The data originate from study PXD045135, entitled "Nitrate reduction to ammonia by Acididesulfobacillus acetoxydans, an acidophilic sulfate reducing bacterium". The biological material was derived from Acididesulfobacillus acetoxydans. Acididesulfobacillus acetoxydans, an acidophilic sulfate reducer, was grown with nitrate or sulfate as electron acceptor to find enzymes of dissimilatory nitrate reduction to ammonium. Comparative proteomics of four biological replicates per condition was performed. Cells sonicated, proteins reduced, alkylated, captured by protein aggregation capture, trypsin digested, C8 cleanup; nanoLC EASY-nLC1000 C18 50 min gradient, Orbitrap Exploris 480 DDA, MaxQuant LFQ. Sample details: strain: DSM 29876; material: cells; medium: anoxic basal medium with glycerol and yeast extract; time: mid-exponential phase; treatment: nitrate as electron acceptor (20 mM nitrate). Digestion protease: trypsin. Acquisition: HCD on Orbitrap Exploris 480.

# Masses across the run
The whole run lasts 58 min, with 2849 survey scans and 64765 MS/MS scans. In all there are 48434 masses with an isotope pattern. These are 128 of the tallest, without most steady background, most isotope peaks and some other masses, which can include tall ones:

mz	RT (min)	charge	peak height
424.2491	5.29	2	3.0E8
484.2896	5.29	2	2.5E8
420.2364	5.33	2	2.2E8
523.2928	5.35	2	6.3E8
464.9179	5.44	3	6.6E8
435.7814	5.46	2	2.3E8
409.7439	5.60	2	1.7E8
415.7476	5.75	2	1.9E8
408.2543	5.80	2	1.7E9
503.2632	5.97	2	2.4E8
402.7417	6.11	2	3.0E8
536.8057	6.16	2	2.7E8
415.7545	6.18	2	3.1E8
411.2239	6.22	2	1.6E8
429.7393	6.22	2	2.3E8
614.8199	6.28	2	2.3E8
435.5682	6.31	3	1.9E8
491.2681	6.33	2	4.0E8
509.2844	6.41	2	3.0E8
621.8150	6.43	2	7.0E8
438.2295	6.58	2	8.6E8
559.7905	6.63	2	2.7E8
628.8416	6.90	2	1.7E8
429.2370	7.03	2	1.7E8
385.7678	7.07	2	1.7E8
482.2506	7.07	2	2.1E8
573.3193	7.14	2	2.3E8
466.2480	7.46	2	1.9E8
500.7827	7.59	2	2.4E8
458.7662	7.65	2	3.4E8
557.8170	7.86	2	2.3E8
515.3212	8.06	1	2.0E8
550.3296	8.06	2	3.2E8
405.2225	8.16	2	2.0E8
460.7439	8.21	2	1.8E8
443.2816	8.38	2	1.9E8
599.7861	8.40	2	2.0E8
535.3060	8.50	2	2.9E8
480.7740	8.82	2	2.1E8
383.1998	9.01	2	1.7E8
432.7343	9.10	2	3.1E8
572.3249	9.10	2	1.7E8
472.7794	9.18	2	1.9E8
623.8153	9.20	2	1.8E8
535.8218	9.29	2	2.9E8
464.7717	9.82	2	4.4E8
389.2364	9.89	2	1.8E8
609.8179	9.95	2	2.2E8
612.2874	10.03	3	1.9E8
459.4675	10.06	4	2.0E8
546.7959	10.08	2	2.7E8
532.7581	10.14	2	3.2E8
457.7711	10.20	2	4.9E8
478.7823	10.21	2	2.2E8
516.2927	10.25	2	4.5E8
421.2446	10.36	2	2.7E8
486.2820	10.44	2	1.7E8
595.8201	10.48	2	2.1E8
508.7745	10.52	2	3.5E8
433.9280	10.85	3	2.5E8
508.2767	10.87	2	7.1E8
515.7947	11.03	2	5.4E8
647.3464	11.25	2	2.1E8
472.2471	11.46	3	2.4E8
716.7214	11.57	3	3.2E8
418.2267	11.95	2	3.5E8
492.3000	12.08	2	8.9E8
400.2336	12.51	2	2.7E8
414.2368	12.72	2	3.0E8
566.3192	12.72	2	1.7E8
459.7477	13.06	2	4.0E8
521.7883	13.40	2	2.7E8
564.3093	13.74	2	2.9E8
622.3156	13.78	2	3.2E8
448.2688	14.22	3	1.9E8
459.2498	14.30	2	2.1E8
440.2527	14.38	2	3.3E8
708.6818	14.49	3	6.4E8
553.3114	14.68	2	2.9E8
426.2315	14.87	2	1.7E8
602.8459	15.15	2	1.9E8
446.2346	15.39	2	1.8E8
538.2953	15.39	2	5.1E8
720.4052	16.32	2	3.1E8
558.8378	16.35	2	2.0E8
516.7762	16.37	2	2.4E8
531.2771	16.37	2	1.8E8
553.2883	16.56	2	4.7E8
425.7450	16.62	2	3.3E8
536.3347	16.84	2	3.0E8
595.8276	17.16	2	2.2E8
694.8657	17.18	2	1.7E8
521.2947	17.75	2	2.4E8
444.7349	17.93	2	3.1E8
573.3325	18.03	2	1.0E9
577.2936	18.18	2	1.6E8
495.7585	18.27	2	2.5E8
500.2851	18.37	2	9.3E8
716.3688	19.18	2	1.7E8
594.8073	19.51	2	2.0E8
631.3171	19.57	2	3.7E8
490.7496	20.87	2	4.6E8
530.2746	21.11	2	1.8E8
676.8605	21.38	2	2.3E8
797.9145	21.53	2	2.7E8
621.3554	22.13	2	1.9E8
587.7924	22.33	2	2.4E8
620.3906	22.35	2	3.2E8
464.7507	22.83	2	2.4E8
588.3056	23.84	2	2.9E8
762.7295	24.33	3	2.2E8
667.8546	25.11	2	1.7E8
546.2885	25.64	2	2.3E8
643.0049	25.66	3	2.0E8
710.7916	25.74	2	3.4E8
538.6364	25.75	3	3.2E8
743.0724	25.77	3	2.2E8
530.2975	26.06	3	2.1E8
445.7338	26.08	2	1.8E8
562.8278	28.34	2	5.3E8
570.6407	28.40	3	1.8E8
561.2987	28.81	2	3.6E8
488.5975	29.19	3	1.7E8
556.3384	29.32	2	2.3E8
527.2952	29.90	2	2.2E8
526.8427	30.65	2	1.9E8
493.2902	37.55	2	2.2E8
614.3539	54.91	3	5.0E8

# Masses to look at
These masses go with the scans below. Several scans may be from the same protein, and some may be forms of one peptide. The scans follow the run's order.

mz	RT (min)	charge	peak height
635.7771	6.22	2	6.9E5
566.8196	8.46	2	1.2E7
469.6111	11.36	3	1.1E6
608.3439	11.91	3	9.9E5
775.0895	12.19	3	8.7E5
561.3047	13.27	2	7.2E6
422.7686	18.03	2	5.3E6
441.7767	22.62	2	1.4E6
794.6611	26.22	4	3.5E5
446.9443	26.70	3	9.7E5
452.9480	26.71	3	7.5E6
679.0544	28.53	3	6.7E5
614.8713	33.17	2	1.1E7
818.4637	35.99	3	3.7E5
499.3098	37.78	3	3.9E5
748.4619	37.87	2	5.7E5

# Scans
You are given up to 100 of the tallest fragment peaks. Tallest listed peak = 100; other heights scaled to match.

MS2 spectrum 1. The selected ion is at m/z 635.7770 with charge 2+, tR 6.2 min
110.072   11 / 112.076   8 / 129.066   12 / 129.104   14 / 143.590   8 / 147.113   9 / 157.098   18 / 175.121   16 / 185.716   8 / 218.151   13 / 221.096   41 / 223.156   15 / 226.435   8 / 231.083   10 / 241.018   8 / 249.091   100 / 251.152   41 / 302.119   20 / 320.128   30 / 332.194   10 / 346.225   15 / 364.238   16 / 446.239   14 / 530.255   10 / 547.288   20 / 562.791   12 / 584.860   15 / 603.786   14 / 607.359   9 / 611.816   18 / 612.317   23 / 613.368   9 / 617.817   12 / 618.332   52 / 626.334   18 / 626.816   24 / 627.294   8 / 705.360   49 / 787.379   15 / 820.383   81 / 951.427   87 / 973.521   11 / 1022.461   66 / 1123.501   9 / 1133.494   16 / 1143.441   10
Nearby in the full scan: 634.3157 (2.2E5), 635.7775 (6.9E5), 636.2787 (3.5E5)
Annotated peaks: 147.113 = y1 +K; 218.151 = y2 +A; 332.194 = y3 +N; 446.239 = y4 +N; 547.288 = y5 +T; 618.332 = y6 +A; 705.360 = y7 +S; 820.383 = y8 +D; 951.427 = y9 +M; 1022.461 = y10 +A; 1123.501 = y11 +T; 249.091 = b2 +M[+15.9949]T; 320.128 = b3 +A; 129.104 = y1-H2O; 530.255 = y5-NH3; 231.083 = b2-H2O; 302.119 = b3-H2O; 221.096 = a2
Interpretation: M[+15.9949]TAMDSATNNAK, almost certain
Protein: ATP synthase gamma chain (atpG, A0A8S0XUT9)

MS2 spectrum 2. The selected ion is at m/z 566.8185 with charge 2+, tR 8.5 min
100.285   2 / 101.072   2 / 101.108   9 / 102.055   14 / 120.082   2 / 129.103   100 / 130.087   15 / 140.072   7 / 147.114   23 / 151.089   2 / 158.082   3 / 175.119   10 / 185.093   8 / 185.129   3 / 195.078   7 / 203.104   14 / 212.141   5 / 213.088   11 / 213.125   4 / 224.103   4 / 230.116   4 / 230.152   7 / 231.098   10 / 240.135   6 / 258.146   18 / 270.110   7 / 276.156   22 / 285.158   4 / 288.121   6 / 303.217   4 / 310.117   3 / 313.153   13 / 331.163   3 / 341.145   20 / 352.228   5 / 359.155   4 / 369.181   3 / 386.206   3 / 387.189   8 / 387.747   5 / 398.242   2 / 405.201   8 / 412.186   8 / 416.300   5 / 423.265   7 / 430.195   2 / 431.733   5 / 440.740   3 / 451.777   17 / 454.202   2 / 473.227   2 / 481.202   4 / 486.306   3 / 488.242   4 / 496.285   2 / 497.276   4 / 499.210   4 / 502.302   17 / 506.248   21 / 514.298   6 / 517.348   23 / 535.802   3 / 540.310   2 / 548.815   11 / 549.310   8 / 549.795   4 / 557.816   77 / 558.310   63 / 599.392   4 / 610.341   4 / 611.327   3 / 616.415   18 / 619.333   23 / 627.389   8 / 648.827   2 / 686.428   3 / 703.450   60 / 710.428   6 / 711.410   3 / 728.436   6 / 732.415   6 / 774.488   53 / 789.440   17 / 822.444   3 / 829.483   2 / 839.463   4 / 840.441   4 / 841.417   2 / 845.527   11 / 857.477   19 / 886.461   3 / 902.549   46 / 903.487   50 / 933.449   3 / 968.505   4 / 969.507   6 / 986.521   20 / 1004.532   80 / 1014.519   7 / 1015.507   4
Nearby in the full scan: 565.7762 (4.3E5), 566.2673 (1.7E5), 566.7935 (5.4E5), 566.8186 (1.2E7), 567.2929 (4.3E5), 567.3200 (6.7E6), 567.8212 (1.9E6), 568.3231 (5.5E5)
Annotated peaks: 147.114 = y1 +K; 276.156 = y2 +E; 405.201 = y3 +E; 506.248 = y4 +T; 619.333 = y5 +L; 732.415 = y6 +L; 789.440 = y7 +G; 903.487 = y8 +N; 1004.532 = y9 +T; 230.152 = b2 +KT; 514.298 = b5 +NGL; 627.389 = b6 +L; 728.436 = b7 +T; 857.477 = b8 +E; 986.521 = b9 +E; 129.103 = y1-H2O; 130.087 = y1-NH3; 258.146 = y2-H2O; 387.189 = y3-H2O; 488.242 = y4-H2O; 886.461 = y8-NH3; 212.141 = b2-H2O; 213.125 = b2-NH3; 497.276 = b5-NH3; 710.428 = b7-H2O; 711.410 = b7-NH3; 839.463 = b8-H2O; 968.505 = b9-H2O; 101.108 = a1; 486.306 = a5; 599.392 = a6; 829.483 = a8; 557.816 = precursor-H2O++; 558.310 = precursor-NH3++; 285.158 = NGL internal; 386.206 = TNGL internal; 398.242 = NGLL internal; 473.227 = LTEE internal; 102.055 = immonium E
Interpretation: KTNGLLTEEK, almost certain
Protein: ATP synthase gamma chain (atpG, A0A8S0XUT9)
Another precursor seems to contribute: ETGAASVTLKR/2 at m/z 566.82, with 175.119 = y1; 231.098 = b2; 288.121 = b3; 303.217 = y2; 359.155 = b4; 416.300 = y3; 430.195 = b5; 517.348 = y4; 616.415 = y5; 703.450 = y6; 774.488 = y7; 845.527 = y8; 902.549 = y9

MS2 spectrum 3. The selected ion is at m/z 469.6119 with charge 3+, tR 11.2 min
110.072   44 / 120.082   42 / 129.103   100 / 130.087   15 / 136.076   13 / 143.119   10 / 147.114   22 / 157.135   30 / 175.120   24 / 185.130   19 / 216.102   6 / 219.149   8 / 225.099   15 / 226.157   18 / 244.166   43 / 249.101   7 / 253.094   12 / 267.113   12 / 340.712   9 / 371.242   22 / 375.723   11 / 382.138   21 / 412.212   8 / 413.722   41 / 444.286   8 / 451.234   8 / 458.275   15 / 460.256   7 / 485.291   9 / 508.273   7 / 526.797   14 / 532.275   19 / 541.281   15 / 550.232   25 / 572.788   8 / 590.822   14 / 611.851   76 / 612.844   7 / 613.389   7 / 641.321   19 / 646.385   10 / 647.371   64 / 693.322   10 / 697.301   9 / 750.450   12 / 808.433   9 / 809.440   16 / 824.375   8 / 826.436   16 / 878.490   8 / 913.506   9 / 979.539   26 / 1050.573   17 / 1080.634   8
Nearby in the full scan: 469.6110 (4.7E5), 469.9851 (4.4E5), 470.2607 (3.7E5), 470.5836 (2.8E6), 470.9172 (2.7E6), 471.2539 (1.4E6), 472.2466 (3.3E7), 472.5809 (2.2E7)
Annotated peaks: 147.114 = y1 +K; 244.166 = y2 +P; 526.797 = y9++; 611.851 = y11++ +GI; 647.371 = y12++ +A; 185.130 = b2 +LA; 129.103 = y1-H2O; 130.087 = y1-NH3; 226.157 = y2-H2O; 157.135 = a2; 110.072 = immonium H
Interpretation: LAGILTTRAEHPK, highly likely
Protein: Transcriptional regulator (DEACI_1937, A0A8S0WNG9)

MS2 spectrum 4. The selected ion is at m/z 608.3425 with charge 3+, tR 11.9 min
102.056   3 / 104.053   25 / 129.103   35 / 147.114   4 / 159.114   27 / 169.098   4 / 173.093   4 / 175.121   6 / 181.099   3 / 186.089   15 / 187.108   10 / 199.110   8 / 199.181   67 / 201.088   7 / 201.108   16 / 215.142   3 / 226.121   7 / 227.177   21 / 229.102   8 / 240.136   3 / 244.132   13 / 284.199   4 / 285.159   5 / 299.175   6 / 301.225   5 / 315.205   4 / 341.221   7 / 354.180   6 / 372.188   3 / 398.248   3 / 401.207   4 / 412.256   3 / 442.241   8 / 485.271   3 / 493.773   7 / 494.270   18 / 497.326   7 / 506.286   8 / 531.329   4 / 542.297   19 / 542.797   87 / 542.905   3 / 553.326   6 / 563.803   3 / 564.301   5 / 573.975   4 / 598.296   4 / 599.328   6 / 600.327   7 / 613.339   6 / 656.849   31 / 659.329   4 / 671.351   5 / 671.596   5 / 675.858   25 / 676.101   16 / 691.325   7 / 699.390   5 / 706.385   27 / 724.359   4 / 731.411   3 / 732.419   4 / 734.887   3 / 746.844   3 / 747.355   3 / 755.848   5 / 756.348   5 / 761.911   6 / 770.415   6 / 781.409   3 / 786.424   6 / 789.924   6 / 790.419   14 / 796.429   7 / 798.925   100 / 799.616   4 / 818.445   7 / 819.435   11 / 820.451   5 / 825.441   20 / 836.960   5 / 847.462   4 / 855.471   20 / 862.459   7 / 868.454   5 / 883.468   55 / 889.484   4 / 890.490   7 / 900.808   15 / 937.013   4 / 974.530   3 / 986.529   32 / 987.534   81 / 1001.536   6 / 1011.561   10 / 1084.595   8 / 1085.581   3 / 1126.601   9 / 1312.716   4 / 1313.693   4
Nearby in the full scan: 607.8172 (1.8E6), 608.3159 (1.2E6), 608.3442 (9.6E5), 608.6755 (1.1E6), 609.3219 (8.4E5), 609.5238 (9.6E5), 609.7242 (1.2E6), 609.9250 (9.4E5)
Annotated peaks: 147.114 = y1 +K; 341.221 = y3 +PP; 497.326 = y4 +R; 699.390 = y6 +SD; 786.424 = y7 +S; 883.468 = y8 +P; 442.241 = y8++; 1011.561 = y9 +K; 506.286 = y9++; 1126.601 = y10 +D; 563.803 = y10++; 613.339 = y11++ +V; 1312.716 = y12 +S; 656.849 = y12++; 706.385 = y13++ +V; 770.415 = y14++ +Q; 798.925 = y15++ +G; 855.471 = y16++ +L; 227.177 = b2 +LL; 284.199 = b3 +G; 412.256 = b4 +Q; 790.419 = b15++; 129.103 = y1-H2O; 761.911 = y14-NH3++; 789.924 = y15-H2O++; 199.181 = a2; 285.159 = GQV internal; 299.175 = LGQ internal; 372.188 = GQVS internal; 401.207 = VSVD internal
Interpretation: LLGQVSVDKPSSDRPPK, almost certain
Protein: Threonylcarbamoyl-AMP synthase (DEACI_0371, A0A8S0WL05)
Another precursor seems to contribute: MPPASAEGTVVR/2 at m/z 607.82, with 175.121 = y1; 229.102 = b2; 531.329 = y5; 731.411 = y7; 818.445 = y8; 889.484 = y9; 986.529 = y10

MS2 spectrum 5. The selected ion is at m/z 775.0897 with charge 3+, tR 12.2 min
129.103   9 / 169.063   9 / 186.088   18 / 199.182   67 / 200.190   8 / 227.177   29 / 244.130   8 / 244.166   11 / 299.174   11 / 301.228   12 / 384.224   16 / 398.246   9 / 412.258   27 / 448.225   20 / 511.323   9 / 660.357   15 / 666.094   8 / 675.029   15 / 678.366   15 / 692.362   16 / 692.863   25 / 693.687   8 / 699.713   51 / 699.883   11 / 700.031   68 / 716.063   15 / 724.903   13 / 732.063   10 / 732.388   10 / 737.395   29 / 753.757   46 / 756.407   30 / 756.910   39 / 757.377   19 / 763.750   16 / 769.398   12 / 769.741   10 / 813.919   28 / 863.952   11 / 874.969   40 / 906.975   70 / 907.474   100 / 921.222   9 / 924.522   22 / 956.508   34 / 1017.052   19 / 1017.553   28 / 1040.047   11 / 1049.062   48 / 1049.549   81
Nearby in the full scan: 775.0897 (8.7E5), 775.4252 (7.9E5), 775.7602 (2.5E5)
Against scan 4, the neutral mass is about 500.24 Da heavier. Shared peaks include scan 4's b2 and b4. Moved by the same mass, divided by the ion's charge: that scan's y8++ to 692.362 (y13++ here), y9++ to 756.407 (y14++ here), y10++ to 813.919 (y15++ here), y12++ to 906.975 (y17++ here), y13++ to 956.508 (y18++ here).
Annotated peaks: 448.225 = y4; 692.362 = y13++; 756.407 = y14++ +K; 813.919 = y15++ +D; 906.975 = y17++ +SV; 956.508 = y18++ +V; 737.395 = y21+++ +LGQ; 227.177 = b2 +LL; 412.258 = b4 +GQ; 511.323 = b5 +V; 129.103 = y1-H2O; 384.224 = y4-CH4SO; 660.357 = y13-CH4SO++; 874.969 = y17-CH4SO++; 1040.047 = y20-H2O++; 199.182 = a2; 753.757 = precursor-CH4SO+++; 299.174 = LGQ internal; 398.246 = LGQV internal; 692.863 = y13++ isotope; 756.910 = y14++ isotope; 907.474 = y17++ isotope
Interpretation: LLGQVSVDKPSSDRPPKAPGM[+15.9949]K, highly likely
Protein: Threonylcarbamoyl-AMP synthase (DEACI_0371, A0A8S0WL05)

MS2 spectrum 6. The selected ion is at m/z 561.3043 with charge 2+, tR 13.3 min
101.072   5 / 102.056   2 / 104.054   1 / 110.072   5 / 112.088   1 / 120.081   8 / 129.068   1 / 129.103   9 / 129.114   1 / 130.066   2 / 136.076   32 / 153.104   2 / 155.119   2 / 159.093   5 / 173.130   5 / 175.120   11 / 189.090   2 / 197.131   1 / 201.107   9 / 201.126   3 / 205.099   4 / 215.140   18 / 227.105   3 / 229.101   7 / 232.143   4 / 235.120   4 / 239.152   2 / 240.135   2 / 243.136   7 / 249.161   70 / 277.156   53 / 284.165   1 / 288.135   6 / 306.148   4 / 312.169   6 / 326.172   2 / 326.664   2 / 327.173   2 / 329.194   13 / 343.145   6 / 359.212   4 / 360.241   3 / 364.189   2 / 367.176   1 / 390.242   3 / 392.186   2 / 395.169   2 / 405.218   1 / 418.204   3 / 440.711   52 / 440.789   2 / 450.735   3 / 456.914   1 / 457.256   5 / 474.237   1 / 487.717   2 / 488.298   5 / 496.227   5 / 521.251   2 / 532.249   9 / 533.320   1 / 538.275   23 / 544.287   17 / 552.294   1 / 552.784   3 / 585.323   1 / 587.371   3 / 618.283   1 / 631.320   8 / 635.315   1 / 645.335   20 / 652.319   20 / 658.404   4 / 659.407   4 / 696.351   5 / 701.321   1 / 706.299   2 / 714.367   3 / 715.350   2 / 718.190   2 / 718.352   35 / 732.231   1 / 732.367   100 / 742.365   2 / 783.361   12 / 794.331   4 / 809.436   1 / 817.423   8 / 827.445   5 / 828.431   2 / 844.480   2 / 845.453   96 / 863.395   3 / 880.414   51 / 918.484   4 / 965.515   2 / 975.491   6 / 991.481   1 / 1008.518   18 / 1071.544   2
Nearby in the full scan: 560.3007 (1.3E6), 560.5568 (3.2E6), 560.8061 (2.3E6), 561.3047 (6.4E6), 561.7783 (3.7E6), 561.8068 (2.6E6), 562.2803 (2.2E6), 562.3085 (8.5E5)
Annotated peaks: 175.120 = y1 +R; 232.143 = y2 +G; 329.194 = y3 +P; 457.256 = y4 +Q; 544.287 = y5 +S; 645.335 = y6 +T; 732.367 = y7 +S; 845.453 = y8 +I; 1008.518 = y9 +Y; 277.156 = b2 +IY; 390.242 = b3 +I; 312.169 = y3-NH3; 827.445 = y8-H2O; 828.431 = y8-NH3; 249.161 = a2; 552.294 = precursor-H2O++; 173.130 = IS-CO internal; 189.090 = ST internal; 201.126 = IS internal; 364.189 = YIS internal; 101.072 = immonium Q; 112.088 = immonium R-NH3; 129.114 = immonium R; 136.076 = immonium Y
Interpretation: IYISTSQPGR, almost certain
Protein: Threonylcarbamoyl-AMP synthase (DEACI_0371, A0A8S0WL05)
Another precursor seems to contribute: FGTVSVNGEGR/2 at m/z 561.78, with 205.099 = b2; 306.148 = b3; 405.218 = b4; 418.204 = y4; 532.249 = y5; 631.320 = y6; 718.352 = y7; 817.423 = y8; 975.491 = y10

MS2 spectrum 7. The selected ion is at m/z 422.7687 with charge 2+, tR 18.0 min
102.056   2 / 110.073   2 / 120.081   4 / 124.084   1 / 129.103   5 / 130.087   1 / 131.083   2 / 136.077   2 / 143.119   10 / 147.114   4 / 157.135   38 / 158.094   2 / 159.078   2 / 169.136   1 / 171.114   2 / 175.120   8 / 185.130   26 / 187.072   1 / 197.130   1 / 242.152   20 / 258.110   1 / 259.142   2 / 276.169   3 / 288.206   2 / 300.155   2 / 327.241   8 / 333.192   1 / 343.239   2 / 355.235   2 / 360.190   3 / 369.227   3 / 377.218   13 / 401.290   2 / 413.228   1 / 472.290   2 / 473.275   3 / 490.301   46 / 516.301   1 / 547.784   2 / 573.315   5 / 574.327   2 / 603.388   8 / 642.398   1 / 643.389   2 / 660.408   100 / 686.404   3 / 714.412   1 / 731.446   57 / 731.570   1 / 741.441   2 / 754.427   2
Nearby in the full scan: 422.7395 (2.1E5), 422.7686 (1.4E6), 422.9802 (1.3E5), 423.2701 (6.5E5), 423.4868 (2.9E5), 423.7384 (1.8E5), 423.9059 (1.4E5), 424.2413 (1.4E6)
Annotated peaks: 175.120 = y1 +R; 276.169 = y2 +T; 377.218 = y3 +T; 490.301 = y4 +L; 603.388 = y5 +I; 660.408 = y6 +G; 731.446 = y7 +A; 185.130 = b2 +LA; 242.152 = b3 +G; 355.235 = b4 +I; 158.094 = y1-NH3; 259.142 = y2-NH3; 360.190 = y3-NH3; 472.290 = y4-H2O; 473.275 = y4-NH3; 642.398 = y6-H2O; 714.412 = y7-NH3; 157.135 = a2; 327.241 = a4; 143.119 = GI-CO internal; 171.114 = GI internal
Interpretation: LAGILTTR, almost certain
Protein: Transcriptional regulator (DEACI_1937, A0A8S0WNG9)

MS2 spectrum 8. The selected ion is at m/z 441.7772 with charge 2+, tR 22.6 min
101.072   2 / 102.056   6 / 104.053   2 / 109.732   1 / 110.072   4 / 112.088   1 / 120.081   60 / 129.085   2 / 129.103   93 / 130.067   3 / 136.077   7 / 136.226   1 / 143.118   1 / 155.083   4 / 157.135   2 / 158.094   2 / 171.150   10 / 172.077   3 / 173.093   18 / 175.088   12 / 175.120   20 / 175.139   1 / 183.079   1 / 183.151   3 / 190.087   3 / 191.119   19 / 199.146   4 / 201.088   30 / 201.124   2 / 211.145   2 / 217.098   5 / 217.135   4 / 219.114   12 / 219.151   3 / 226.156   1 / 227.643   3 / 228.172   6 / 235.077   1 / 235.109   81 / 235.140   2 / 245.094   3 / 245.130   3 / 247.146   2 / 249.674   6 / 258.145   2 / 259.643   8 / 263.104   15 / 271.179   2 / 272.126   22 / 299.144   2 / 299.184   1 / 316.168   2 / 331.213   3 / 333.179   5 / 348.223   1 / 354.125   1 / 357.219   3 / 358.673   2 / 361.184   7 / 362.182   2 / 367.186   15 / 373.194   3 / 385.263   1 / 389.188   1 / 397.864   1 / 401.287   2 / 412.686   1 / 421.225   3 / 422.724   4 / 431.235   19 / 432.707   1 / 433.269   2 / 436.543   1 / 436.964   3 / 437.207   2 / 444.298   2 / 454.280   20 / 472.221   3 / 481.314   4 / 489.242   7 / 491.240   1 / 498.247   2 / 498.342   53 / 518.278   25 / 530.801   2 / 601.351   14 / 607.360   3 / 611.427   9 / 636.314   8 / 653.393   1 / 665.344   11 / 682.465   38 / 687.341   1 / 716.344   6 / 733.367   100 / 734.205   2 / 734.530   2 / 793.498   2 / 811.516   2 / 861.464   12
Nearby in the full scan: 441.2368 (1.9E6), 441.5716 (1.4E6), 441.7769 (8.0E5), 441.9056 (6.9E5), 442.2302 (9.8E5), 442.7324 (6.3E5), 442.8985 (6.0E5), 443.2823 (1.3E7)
Annotated peaks: 175.120 = y1 +R; 401.287 = y3 +LI; 498.342 = y4 +P; 249.674 = y4++; 611.427 = y5 +L; 682.465 = y6 +A; 201.088 = b2 +AE; 272.126 = b3 +A; 158.094 = y1-NH3; 271.179 = y2-NH3; 481.314 = y4-NH3; 793.498 = y7-H2O; 183.079 = b2-H2O; 173.093 = a2; 102.056 = immonium E; 112.088 = immonium R-NH3
Interpretation: AEALPLIR, almost certain
Protein: Threonylcarbamoyl-AMP synthase (DEACI_0371, A0A8S0WL05)
Another precursor seems to contribute: DFVVKPFQADR/3 at m/z 441.24, with 263.104 = b2; 361.184 = y3; 489.242 = y4; 636.314 = y5; 733.367 = y6; 861.464 = y7

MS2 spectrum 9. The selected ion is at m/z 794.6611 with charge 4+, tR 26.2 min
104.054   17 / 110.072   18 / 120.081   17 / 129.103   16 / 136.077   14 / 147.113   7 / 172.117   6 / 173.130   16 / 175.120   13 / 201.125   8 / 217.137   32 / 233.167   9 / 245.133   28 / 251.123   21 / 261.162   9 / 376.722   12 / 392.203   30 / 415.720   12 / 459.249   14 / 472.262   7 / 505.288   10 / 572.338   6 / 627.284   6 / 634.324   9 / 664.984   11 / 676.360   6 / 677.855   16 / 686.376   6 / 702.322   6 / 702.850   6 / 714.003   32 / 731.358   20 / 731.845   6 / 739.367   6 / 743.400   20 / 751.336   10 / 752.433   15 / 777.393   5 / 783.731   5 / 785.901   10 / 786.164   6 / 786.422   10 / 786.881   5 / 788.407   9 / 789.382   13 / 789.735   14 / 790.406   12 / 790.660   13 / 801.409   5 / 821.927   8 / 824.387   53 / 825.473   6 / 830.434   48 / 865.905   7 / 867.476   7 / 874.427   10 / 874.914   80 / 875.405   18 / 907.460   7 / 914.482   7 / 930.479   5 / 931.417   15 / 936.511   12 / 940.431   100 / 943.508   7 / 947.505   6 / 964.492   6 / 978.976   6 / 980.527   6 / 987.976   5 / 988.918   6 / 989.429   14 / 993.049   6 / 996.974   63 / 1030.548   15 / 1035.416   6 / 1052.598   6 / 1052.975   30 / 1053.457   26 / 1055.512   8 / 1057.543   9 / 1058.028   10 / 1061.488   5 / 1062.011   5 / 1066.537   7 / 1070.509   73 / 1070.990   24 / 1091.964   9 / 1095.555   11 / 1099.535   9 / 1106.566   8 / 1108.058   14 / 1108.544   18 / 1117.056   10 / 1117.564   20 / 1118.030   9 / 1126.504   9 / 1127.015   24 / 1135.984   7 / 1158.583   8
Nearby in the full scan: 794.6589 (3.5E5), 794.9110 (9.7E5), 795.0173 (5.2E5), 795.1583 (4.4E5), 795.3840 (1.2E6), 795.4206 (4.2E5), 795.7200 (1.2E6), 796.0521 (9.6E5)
Annotated peaks: 175.120 = y1 +R; 459.249 = y3 +FH; 572.338 = y4 +I; 686.376 = y5 +N; 743.400 = y6 +G; 830.434 = y7 +S; 415.720 = y7++; 943.508 = y8 +L; 472.262 = y8++; 801.409 = y15++; 1057.543 = y19++; 790.406 = y22+++ +SAP; 930.479 = b17++; 1066.537 = b20++ +QSG; 1117.056 = b21++ +T; 947.505 = b9-H2O; 1058.028 = b20-NH3++; 1108.058 = b21-H2O++; 1108.544 = b21-NH3++; 110.072 = immonium H; 120.081 = immonium F; 1117.564 = b21++ isotope
Interpretation: ETILVNHSAPFIDHPSTQSGTLSGNIFHR, highly likely
Protein: Transcriptional regulator (DEACI_1937, A0A8S0WNG9)

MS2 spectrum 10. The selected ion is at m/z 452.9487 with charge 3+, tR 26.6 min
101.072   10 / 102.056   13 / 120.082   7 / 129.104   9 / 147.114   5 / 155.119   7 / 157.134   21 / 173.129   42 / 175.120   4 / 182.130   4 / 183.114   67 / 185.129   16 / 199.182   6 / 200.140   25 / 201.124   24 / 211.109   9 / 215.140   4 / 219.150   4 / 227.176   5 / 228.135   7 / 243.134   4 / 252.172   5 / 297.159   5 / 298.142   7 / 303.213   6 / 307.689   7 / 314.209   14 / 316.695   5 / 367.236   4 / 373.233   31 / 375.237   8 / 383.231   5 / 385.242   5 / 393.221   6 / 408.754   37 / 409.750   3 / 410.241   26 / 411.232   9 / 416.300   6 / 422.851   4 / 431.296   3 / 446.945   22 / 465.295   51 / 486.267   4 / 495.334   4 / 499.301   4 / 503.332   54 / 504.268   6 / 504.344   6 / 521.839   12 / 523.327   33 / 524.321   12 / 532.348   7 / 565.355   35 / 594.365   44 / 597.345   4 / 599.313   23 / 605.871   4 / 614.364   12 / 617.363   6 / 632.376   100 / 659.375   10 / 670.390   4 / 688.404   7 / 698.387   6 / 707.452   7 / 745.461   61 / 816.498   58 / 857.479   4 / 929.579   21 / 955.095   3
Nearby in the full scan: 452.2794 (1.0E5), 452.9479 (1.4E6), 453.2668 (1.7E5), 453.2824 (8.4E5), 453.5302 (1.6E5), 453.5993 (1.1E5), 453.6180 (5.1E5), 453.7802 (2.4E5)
Annotated peaks: 147.114 = y1 +K; 303.213 = y2 +R; 416.300 = y3 +I; 503.332 = y4 +S; 252.172 = y4++; 632.376 = y5 +E; 316.695 = y5++; 745.461 = y6 +L; 373.233 = y6++; 816.498 = y7 +A; 408.754 = y7++; 929.579 = y8 +L; 465.295 = y8++; 521.839 = y9++ +L; 565.355 = y10++ +S; 228.135 = b2 +QV; 605.871 = b11++; 129.104 = y1-H2O; 614.364 = y5-H2O; 307.689 = y5-H2O++; 211.109 = b2-NH3; 297.159 = b3-H2O; 298.142 = b3-NH3; 410.241 = b4-H2O; 411.232 = b4-NH3; 523.327 = b5-H2O; 594.365 = b6-H2O; 707.452 = b7-H2O; 597.345 = b11-NH3++; 101.072 = a1; 200.140 = a2; 446.945 = precursor-H2O+++; 157.134 = LA-CO internal; 173.129 = SL-CO internal; 183.114 = SL-H2O internal; 185.129 = LA internal; 199.182 = LL-CO internal; 201.124 = SL internal; 215.140 = LE-CO internal; 227.176 = LL internal; 243.134 = LE internal; 314.209 = SLL internal; 486.267 = ESIR internal; 102.056 = immonium E
Interpretation: QVSLLALESIRK, almost certain
Protein: Mosc domain protein (DEACI_0604, A0A8S0VWD2)

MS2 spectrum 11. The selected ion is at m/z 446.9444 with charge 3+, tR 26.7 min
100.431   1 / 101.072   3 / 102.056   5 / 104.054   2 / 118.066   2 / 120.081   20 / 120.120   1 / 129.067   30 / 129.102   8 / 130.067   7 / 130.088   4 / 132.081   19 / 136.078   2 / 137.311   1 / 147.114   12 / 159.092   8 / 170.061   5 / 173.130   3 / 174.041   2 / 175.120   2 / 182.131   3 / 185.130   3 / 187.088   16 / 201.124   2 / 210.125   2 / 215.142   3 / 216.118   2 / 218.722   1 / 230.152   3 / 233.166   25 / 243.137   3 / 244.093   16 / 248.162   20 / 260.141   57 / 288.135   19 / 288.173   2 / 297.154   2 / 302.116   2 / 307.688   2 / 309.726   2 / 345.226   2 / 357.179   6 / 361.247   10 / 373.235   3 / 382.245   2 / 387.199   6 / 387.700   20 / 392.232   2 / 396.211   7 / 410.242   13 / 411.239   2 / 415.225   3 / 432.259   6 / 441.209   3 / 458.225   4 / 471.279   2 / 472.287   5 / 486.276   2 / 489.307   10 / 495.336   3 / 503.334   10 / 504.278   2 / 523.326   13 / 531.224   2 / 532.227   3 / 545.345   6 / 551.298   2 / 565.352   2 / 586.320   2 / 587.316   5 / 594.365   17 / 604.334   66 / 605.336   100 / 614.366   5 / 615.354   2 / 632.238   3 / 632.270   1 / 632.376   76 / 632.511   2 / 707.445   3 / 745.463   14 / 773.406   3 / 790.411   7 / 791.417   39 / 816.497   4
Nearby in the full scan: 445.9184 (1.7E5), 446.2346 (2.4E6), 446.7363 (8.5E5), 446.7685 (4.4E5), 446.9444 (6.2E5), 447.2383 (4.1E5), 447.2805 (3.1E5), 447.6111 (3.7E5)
Compared with scan 10, this peptide measures about 18.01 Da lighter. Recurring here: that scan's y1, y4, y5, y6, y6++ and y7.
Annotated peaks: 147.114 = y1 +K; 503.334 = y4 +SIR; 632.376 = y5 +E; 745.463 = y6 +L; 373.235 = y6++; 816.497 = y7 +A; 297.154 = b3 +QVS[-18.0106]; 410.242 = b4 +L; 523.326 = b5 +L; 594.365 = b6 +A; 707.445 = b7 +L; 129.102 = y1-H2O; 130.088 = y1-NH3; 614.366 = y5-H2O; 615.354 = y5-NH3; 307.688 = y5-H2O++; 210.125 = b2-H2O; 392.232 = b4-H2O; 101.072 = a1; 382.245 = a4; 495.336 = a5; 102.056 = immonium E
Interpretation: QVS[-18.0106]LLALESIRK, more likely than not
Protein: Mosc domain protein (DEACI_0604, A0A8S0VWD2), if the peptide is right

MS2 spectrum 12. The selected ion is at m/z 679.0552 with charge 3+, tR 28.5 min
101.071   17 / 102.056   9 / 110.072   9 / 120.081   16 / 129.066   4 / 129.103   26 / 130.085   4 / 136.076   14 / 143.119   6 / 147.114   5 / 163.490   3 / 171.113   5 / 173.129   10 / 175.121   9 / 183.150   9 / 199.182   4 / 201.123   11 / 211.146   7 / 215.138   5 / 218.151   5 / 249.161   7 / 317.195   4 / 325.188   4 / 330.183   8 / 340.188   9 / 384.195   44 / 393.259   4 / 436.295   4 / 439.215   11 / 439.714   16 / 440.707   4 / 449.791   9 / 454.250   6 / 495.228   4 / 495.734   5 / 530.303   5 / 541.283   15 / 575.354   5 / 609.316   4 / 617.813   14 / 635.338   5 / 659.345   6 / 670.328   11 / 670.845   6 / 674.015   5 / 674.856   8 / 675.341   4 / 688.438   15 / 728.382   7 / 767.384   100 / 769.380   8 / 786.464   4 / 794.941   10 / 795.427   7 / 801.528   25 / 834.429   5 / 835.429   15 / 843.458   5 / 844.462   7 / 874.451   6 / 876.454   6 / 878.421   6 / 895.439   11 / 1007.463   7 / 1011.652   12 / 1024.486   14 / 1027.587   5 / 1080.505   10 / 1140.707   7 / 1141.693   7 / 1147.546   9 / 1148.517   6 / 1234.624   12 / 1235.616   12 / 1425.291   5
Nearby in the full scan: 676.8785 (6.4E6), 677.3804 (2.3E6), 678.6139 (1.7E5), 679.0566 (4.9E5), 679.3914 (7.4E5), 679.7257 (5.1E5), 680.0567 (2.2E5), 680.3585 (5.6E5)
Annotated peaks: 175.121 = y1 +R; 317.195 = y3 +AA; 454.250 = y4 +H; 541.283 = y5 +S; 670.328 = y6 +E; 767.384 = y7 +P; 384.195 = y7++; 895.439 = y8 +Q; 1024.486 = y9 +E; 1234.624 = y11 +PI; 617.813 = y11++; 794.941 = y14++ +KLL; 844.462 = y15++ +V; 201.123 = b2 +LS; 575.354 = b5 +FVK; 688.438 = b6 +L; 801.528 = b7 +L; 449.791 = b8++ +P; 1011.652 = b9 +I; 1140.707 = b10 +E; 878.421 = y8-NH3; 439.215 = y8-H2O++; 439.714 = y8-NH3++; 1007.463 = y9-NH3; 330.183 = b3-H2O; 173.129 = a2; 183.150 = LP-CO internal; 211.146 = LP internal; 340.188 = PIE internal; 101.071 = immonium Q; 102.056 = immonium E; 110.072 = immonium H; 120.081 = immonium F
Interpretation: LSFVKLLPIEQPESHAAR, almost certain
Protein: ATP synthase gamma chain (atpG, A0A8S0XUT9)

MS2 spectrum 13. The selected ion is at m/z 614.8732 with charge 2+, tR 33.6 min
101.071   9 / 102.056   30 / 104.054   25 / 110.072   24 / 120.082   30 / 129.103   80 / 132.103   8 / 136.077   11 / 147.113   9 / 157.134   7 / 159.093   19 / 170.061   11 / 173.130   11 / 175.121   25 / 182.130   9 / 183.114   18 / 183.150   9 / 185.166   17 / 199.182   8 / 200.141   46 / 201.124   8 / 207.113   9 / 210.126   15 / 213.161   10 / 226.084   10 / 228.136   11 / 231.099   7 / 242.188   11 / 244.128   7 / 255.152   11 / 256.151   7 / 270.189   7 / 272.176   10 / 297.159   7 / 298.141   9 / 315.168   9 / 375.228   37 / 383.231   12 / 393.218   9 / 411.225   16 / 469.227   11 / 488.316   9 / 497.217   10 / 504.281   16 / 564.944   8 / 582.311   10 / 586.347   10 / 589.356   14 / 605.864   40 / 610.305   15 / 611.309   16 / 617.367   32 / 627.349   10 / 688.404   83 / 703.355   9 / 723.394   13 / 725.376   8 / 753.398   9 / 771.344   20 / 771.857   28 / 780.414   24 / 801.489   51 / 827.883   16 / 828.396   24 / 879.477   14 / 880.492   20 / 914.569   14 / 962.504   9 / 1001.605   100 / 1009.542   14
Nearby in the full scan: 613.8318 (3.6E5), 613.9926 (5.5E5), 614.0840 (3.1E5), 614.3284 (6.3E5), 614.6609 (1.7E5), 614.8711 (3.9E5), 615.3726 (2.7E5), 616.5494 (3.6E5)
Relative to scan 10, the neutral mass is about 128.09 Da lighter. The peaks in common include scan 10's b2. Shifted by that mass: that scan's y2 to 175.121 (y1 here), y5 to 504.281 (y4 here), y6 to 617.367 (y5 here), y7 to 688.404 (y6 here), y8 to 801.489 (y7 here).
Annotated peaks: 175.121 = y1 +R; 504.281 = y4 +ESI; 617.367 = y5 +L; 688.404 = y6 +A; 801.489 = y7 +L; 914.569 = y8 +L; 1001.605 = y9 +S; 228.136 = b2 +QV; 315.168 = b3 +S; 210.126 = b2-H2O; 297.159 = b3-H2O; 298.141 = b3-NH3; 411.225 = b4-NH3; 101.071 = a1; 200.141 = a2; 605.864 = precursor-H2O++; 173.130 = SL-CO internal; 183.114 = SL-H2O internal; 201.124 = SL internal; 102.056 = immonium E
Interpretation: QVSLLALESIR, almost certain
Protein: Mosc domain protein (DEACI_0604, A0A8S0VWD2)
Another precursor seems to contribute: MLDHLIGVENETLKDL/3 at m/z 613.99, with 132.103 = y1; 375.228 = y3; 497.217 = b4; 589.356 = y5; 610.305 = b5; 723.394 = b6; 780.414 = b7; 879.477 = b8

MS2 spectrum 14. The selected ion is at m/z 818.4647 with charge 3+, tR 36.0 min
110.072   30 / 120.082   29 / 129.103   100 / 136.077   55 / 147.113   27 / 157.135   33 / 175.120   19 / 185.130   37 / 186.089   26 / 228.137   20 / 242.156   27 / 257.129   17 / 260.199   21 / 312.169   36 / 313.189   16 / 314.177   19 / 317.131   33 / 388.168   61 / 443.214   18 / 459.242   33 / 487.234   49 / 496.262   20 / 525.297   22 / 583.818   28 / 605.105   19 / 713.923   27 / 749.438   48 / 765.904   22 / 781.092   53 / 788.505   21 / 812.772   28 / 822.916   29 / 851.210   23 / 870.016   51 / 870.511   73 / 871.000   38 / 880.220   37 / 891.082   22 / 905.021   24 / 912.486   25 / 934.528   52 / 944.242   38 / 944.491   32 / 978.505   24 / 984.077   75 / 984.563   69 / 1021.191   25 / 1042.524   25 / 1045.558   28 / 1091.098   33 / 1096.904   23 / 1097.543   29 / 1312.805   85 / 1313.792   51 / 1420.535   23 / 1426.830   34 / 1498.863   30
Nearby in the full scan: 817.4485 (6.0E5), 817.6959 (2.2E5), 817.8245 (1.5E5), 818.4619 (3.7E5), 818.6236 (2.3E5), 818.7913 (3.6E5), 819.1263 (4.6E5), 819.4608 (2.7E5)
Annotated peaks: 147.113 = y1 +K; 788.505 = y7; 1312.805 = y12; 1426.830 = y13 +N; 713.923 = y13++; 749.438 = y14++ +A; 870.016 = y17++ +GAL; 934.528 = y18++ +E; 984.077 = y19++ +V; 186.089 = b3 +AGG; 317.131 = b4 +M; 388.168 = b5 +A; 487.234 = b6 +V; 129.103 = y1-H2O; 459.242 = a6; 812.772 = precursor-NH3+++; 313.189 = GALA internal; 870.511 = y17++ isotope
Interpretation: AGGMAVVEGALANPIQSVKLSELAK, highly likely
Protein: Transcriptional regulator (DEACI_1937, A0A8S0WNG9)

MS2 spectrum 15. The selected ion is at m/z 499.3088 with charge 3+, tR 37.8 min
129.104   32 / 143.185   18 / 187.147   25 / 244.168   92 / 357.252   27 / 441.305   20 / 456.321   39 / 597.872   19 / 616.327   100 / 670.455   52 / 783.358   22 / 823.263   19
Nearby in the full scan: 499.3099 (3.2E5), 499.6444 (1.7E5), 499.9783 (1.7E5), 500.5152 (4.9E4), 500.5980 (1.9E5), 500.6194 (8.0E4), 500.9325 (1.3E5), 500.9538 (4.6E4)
Annotated peaks: 244.168 = y2 +PK; 357.252 = y3 +L; 456.321 = y4 +V; 670.455 = y6 +TL; 616.327 = b5; 129.104 = y1-H2O
Interpretation: KFWPGPLTLVLPK, highly likely
Protein: Threonylcarbamoyl-AMP synthase (DEACI_0371, A0A8S0WL05)

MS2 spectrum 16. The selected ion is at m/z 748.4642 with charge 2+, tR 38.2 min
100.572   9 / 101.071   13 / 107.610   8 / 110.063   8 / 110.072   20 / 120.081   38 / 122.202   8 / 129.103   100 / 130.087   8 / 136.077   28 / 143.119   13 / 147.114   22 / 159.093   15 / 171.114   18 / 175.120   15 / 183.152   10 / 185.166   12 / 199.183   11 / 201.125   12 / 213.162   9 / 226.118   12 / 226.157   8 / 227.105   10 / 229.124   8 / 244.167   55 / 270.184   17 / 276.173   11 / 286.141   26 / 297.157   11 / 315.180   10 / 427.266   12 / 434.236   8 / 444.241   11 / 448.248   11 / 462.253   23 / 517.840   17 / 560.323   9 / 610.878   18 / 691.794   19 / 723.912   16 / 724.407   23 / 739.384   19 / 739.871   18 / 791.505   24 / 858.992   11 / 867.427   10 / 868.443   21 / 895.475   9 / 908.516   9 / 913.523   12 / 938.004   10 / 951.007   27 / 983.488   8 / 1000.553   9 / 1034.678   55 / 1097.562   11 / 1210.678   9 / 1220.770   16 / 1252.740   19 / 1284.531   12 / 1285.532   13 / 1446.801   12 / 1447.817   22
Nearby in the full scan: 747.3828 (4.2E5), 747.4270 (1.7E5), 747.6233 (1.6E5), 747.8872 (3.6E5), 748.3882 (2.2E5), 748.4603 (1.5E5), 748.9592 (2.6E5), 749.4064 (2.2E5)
Annotated peaks: 147.114 = y1 +K; 244.167 = y2 +P; 1034.678 = y10; 517.840 = y10++; 1220.770 = y11 +W; 610.878 = y11++; 276.173 = b2 +KF; 462.253 = b3 +W; 1252.740 = b11; 129.103 = y1-H2O; 130.087 = y1-NH3; 226.157 = y2-H2O; 444.241 = b3-H2O; 120.081 = immonium F; 159.093 = immonium W
Interpretation: KFWPGPLTLVLPK, highly likely
Protein: Threonylcarbamoyl-AMP synthase (DEACI_0371, A0A8S0WL05)

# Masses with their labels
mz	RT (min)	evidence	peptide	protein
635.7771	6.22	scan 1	M[+15.9949]TAMDSATNNAK	atpG
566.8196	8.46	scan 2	KTNGLLTEEK	atpG
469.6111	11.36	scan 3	LAGILTTRAEHPK	Transcriptional regulator (A0A8S0WNG9)
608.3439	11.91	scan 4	LLGQVSVDKPSSDRPPK	Threonylcarbamoyl-AMP synthase (A0A8S0WL05)
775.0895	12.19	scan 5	LLGQVSVDKPSSDRPPKAPGM[+15.9949]K	Threonylcarbamoyl-AMP synthase (A0A8S0WL05)
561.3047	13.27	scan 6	IYISTSQPGR	Threonylcarbamoyl-AMP synthase (A0A8S0WL05)
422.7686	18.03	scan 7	LAGILTTR	Transcriptional regulator (A0A8S0WNG9)
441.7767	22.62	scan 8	AEALPLIR	Threonylcarbamoyl-AMP synthase (A0A8S0WL05)
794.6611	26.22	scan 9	ETILVNHSAPFIDHPSTQSGTLSGNIFHR	Transcriptional regulator (A0A8S0WNG9)
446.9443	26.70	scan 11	QVS[-18.0106]LLALESIRK (uncertain)	Mosc domain protein (A0A8S0VWD2), if the peptide is right
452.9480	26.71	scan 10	QVSLLALESIRK	Mosc domain protein (A0A8S0VWD2)
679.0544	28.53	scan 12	LSFVKLLPIEQPESHAAR	atpG
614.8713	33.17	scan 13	QVSLLALESIR	Mosc domain protein (A0A8S0VWD2)
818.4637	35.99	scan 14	AGGMAVVEGALANPIQSVKLSELAK	Transcriptional regulator (A0A8S0WNG9)
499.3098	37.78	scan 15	KFWPGPLTLVLPK	Threonylcarbamoyl-AMP synthase (A0A8S0WL05)
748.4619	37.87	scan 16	KFWPGPLTLVLPK	Threonylcarbamoyl-AMP synthase (A0A8S0WL05)

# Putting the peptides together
- Scans 1, 2 and 12: 3 peptides of ATP synthase gamma chain (atpG, A0A8S0XUT9). These scans cover residues 98-107, 180-197 and 237-248 of its 281 residues.
- Scans 3, 7, 9 and 14: 4 peptides of Transcriptional regulator (DEACI_1937, A0A8S0WNG9). These scans cover residues 21-58 and 191-219 of its 424 residues.
- Scans 4, 5, 6, 8, 15 and 16: 5 peptides of Threonylcarbamoyl-AMP synthase (DEACI_0371, A0A8S0WL05). These scans cover residues 6-15, 74-81, 93-105 and 209-230 of its 353 residues.
- Scans 10 and 13: 2 peptides of Mosc domain protein (DEACI_0604, A0A8S0VWD2). These scans cover residues 44-55 of its 145 residues. Scan 11 may belong here too.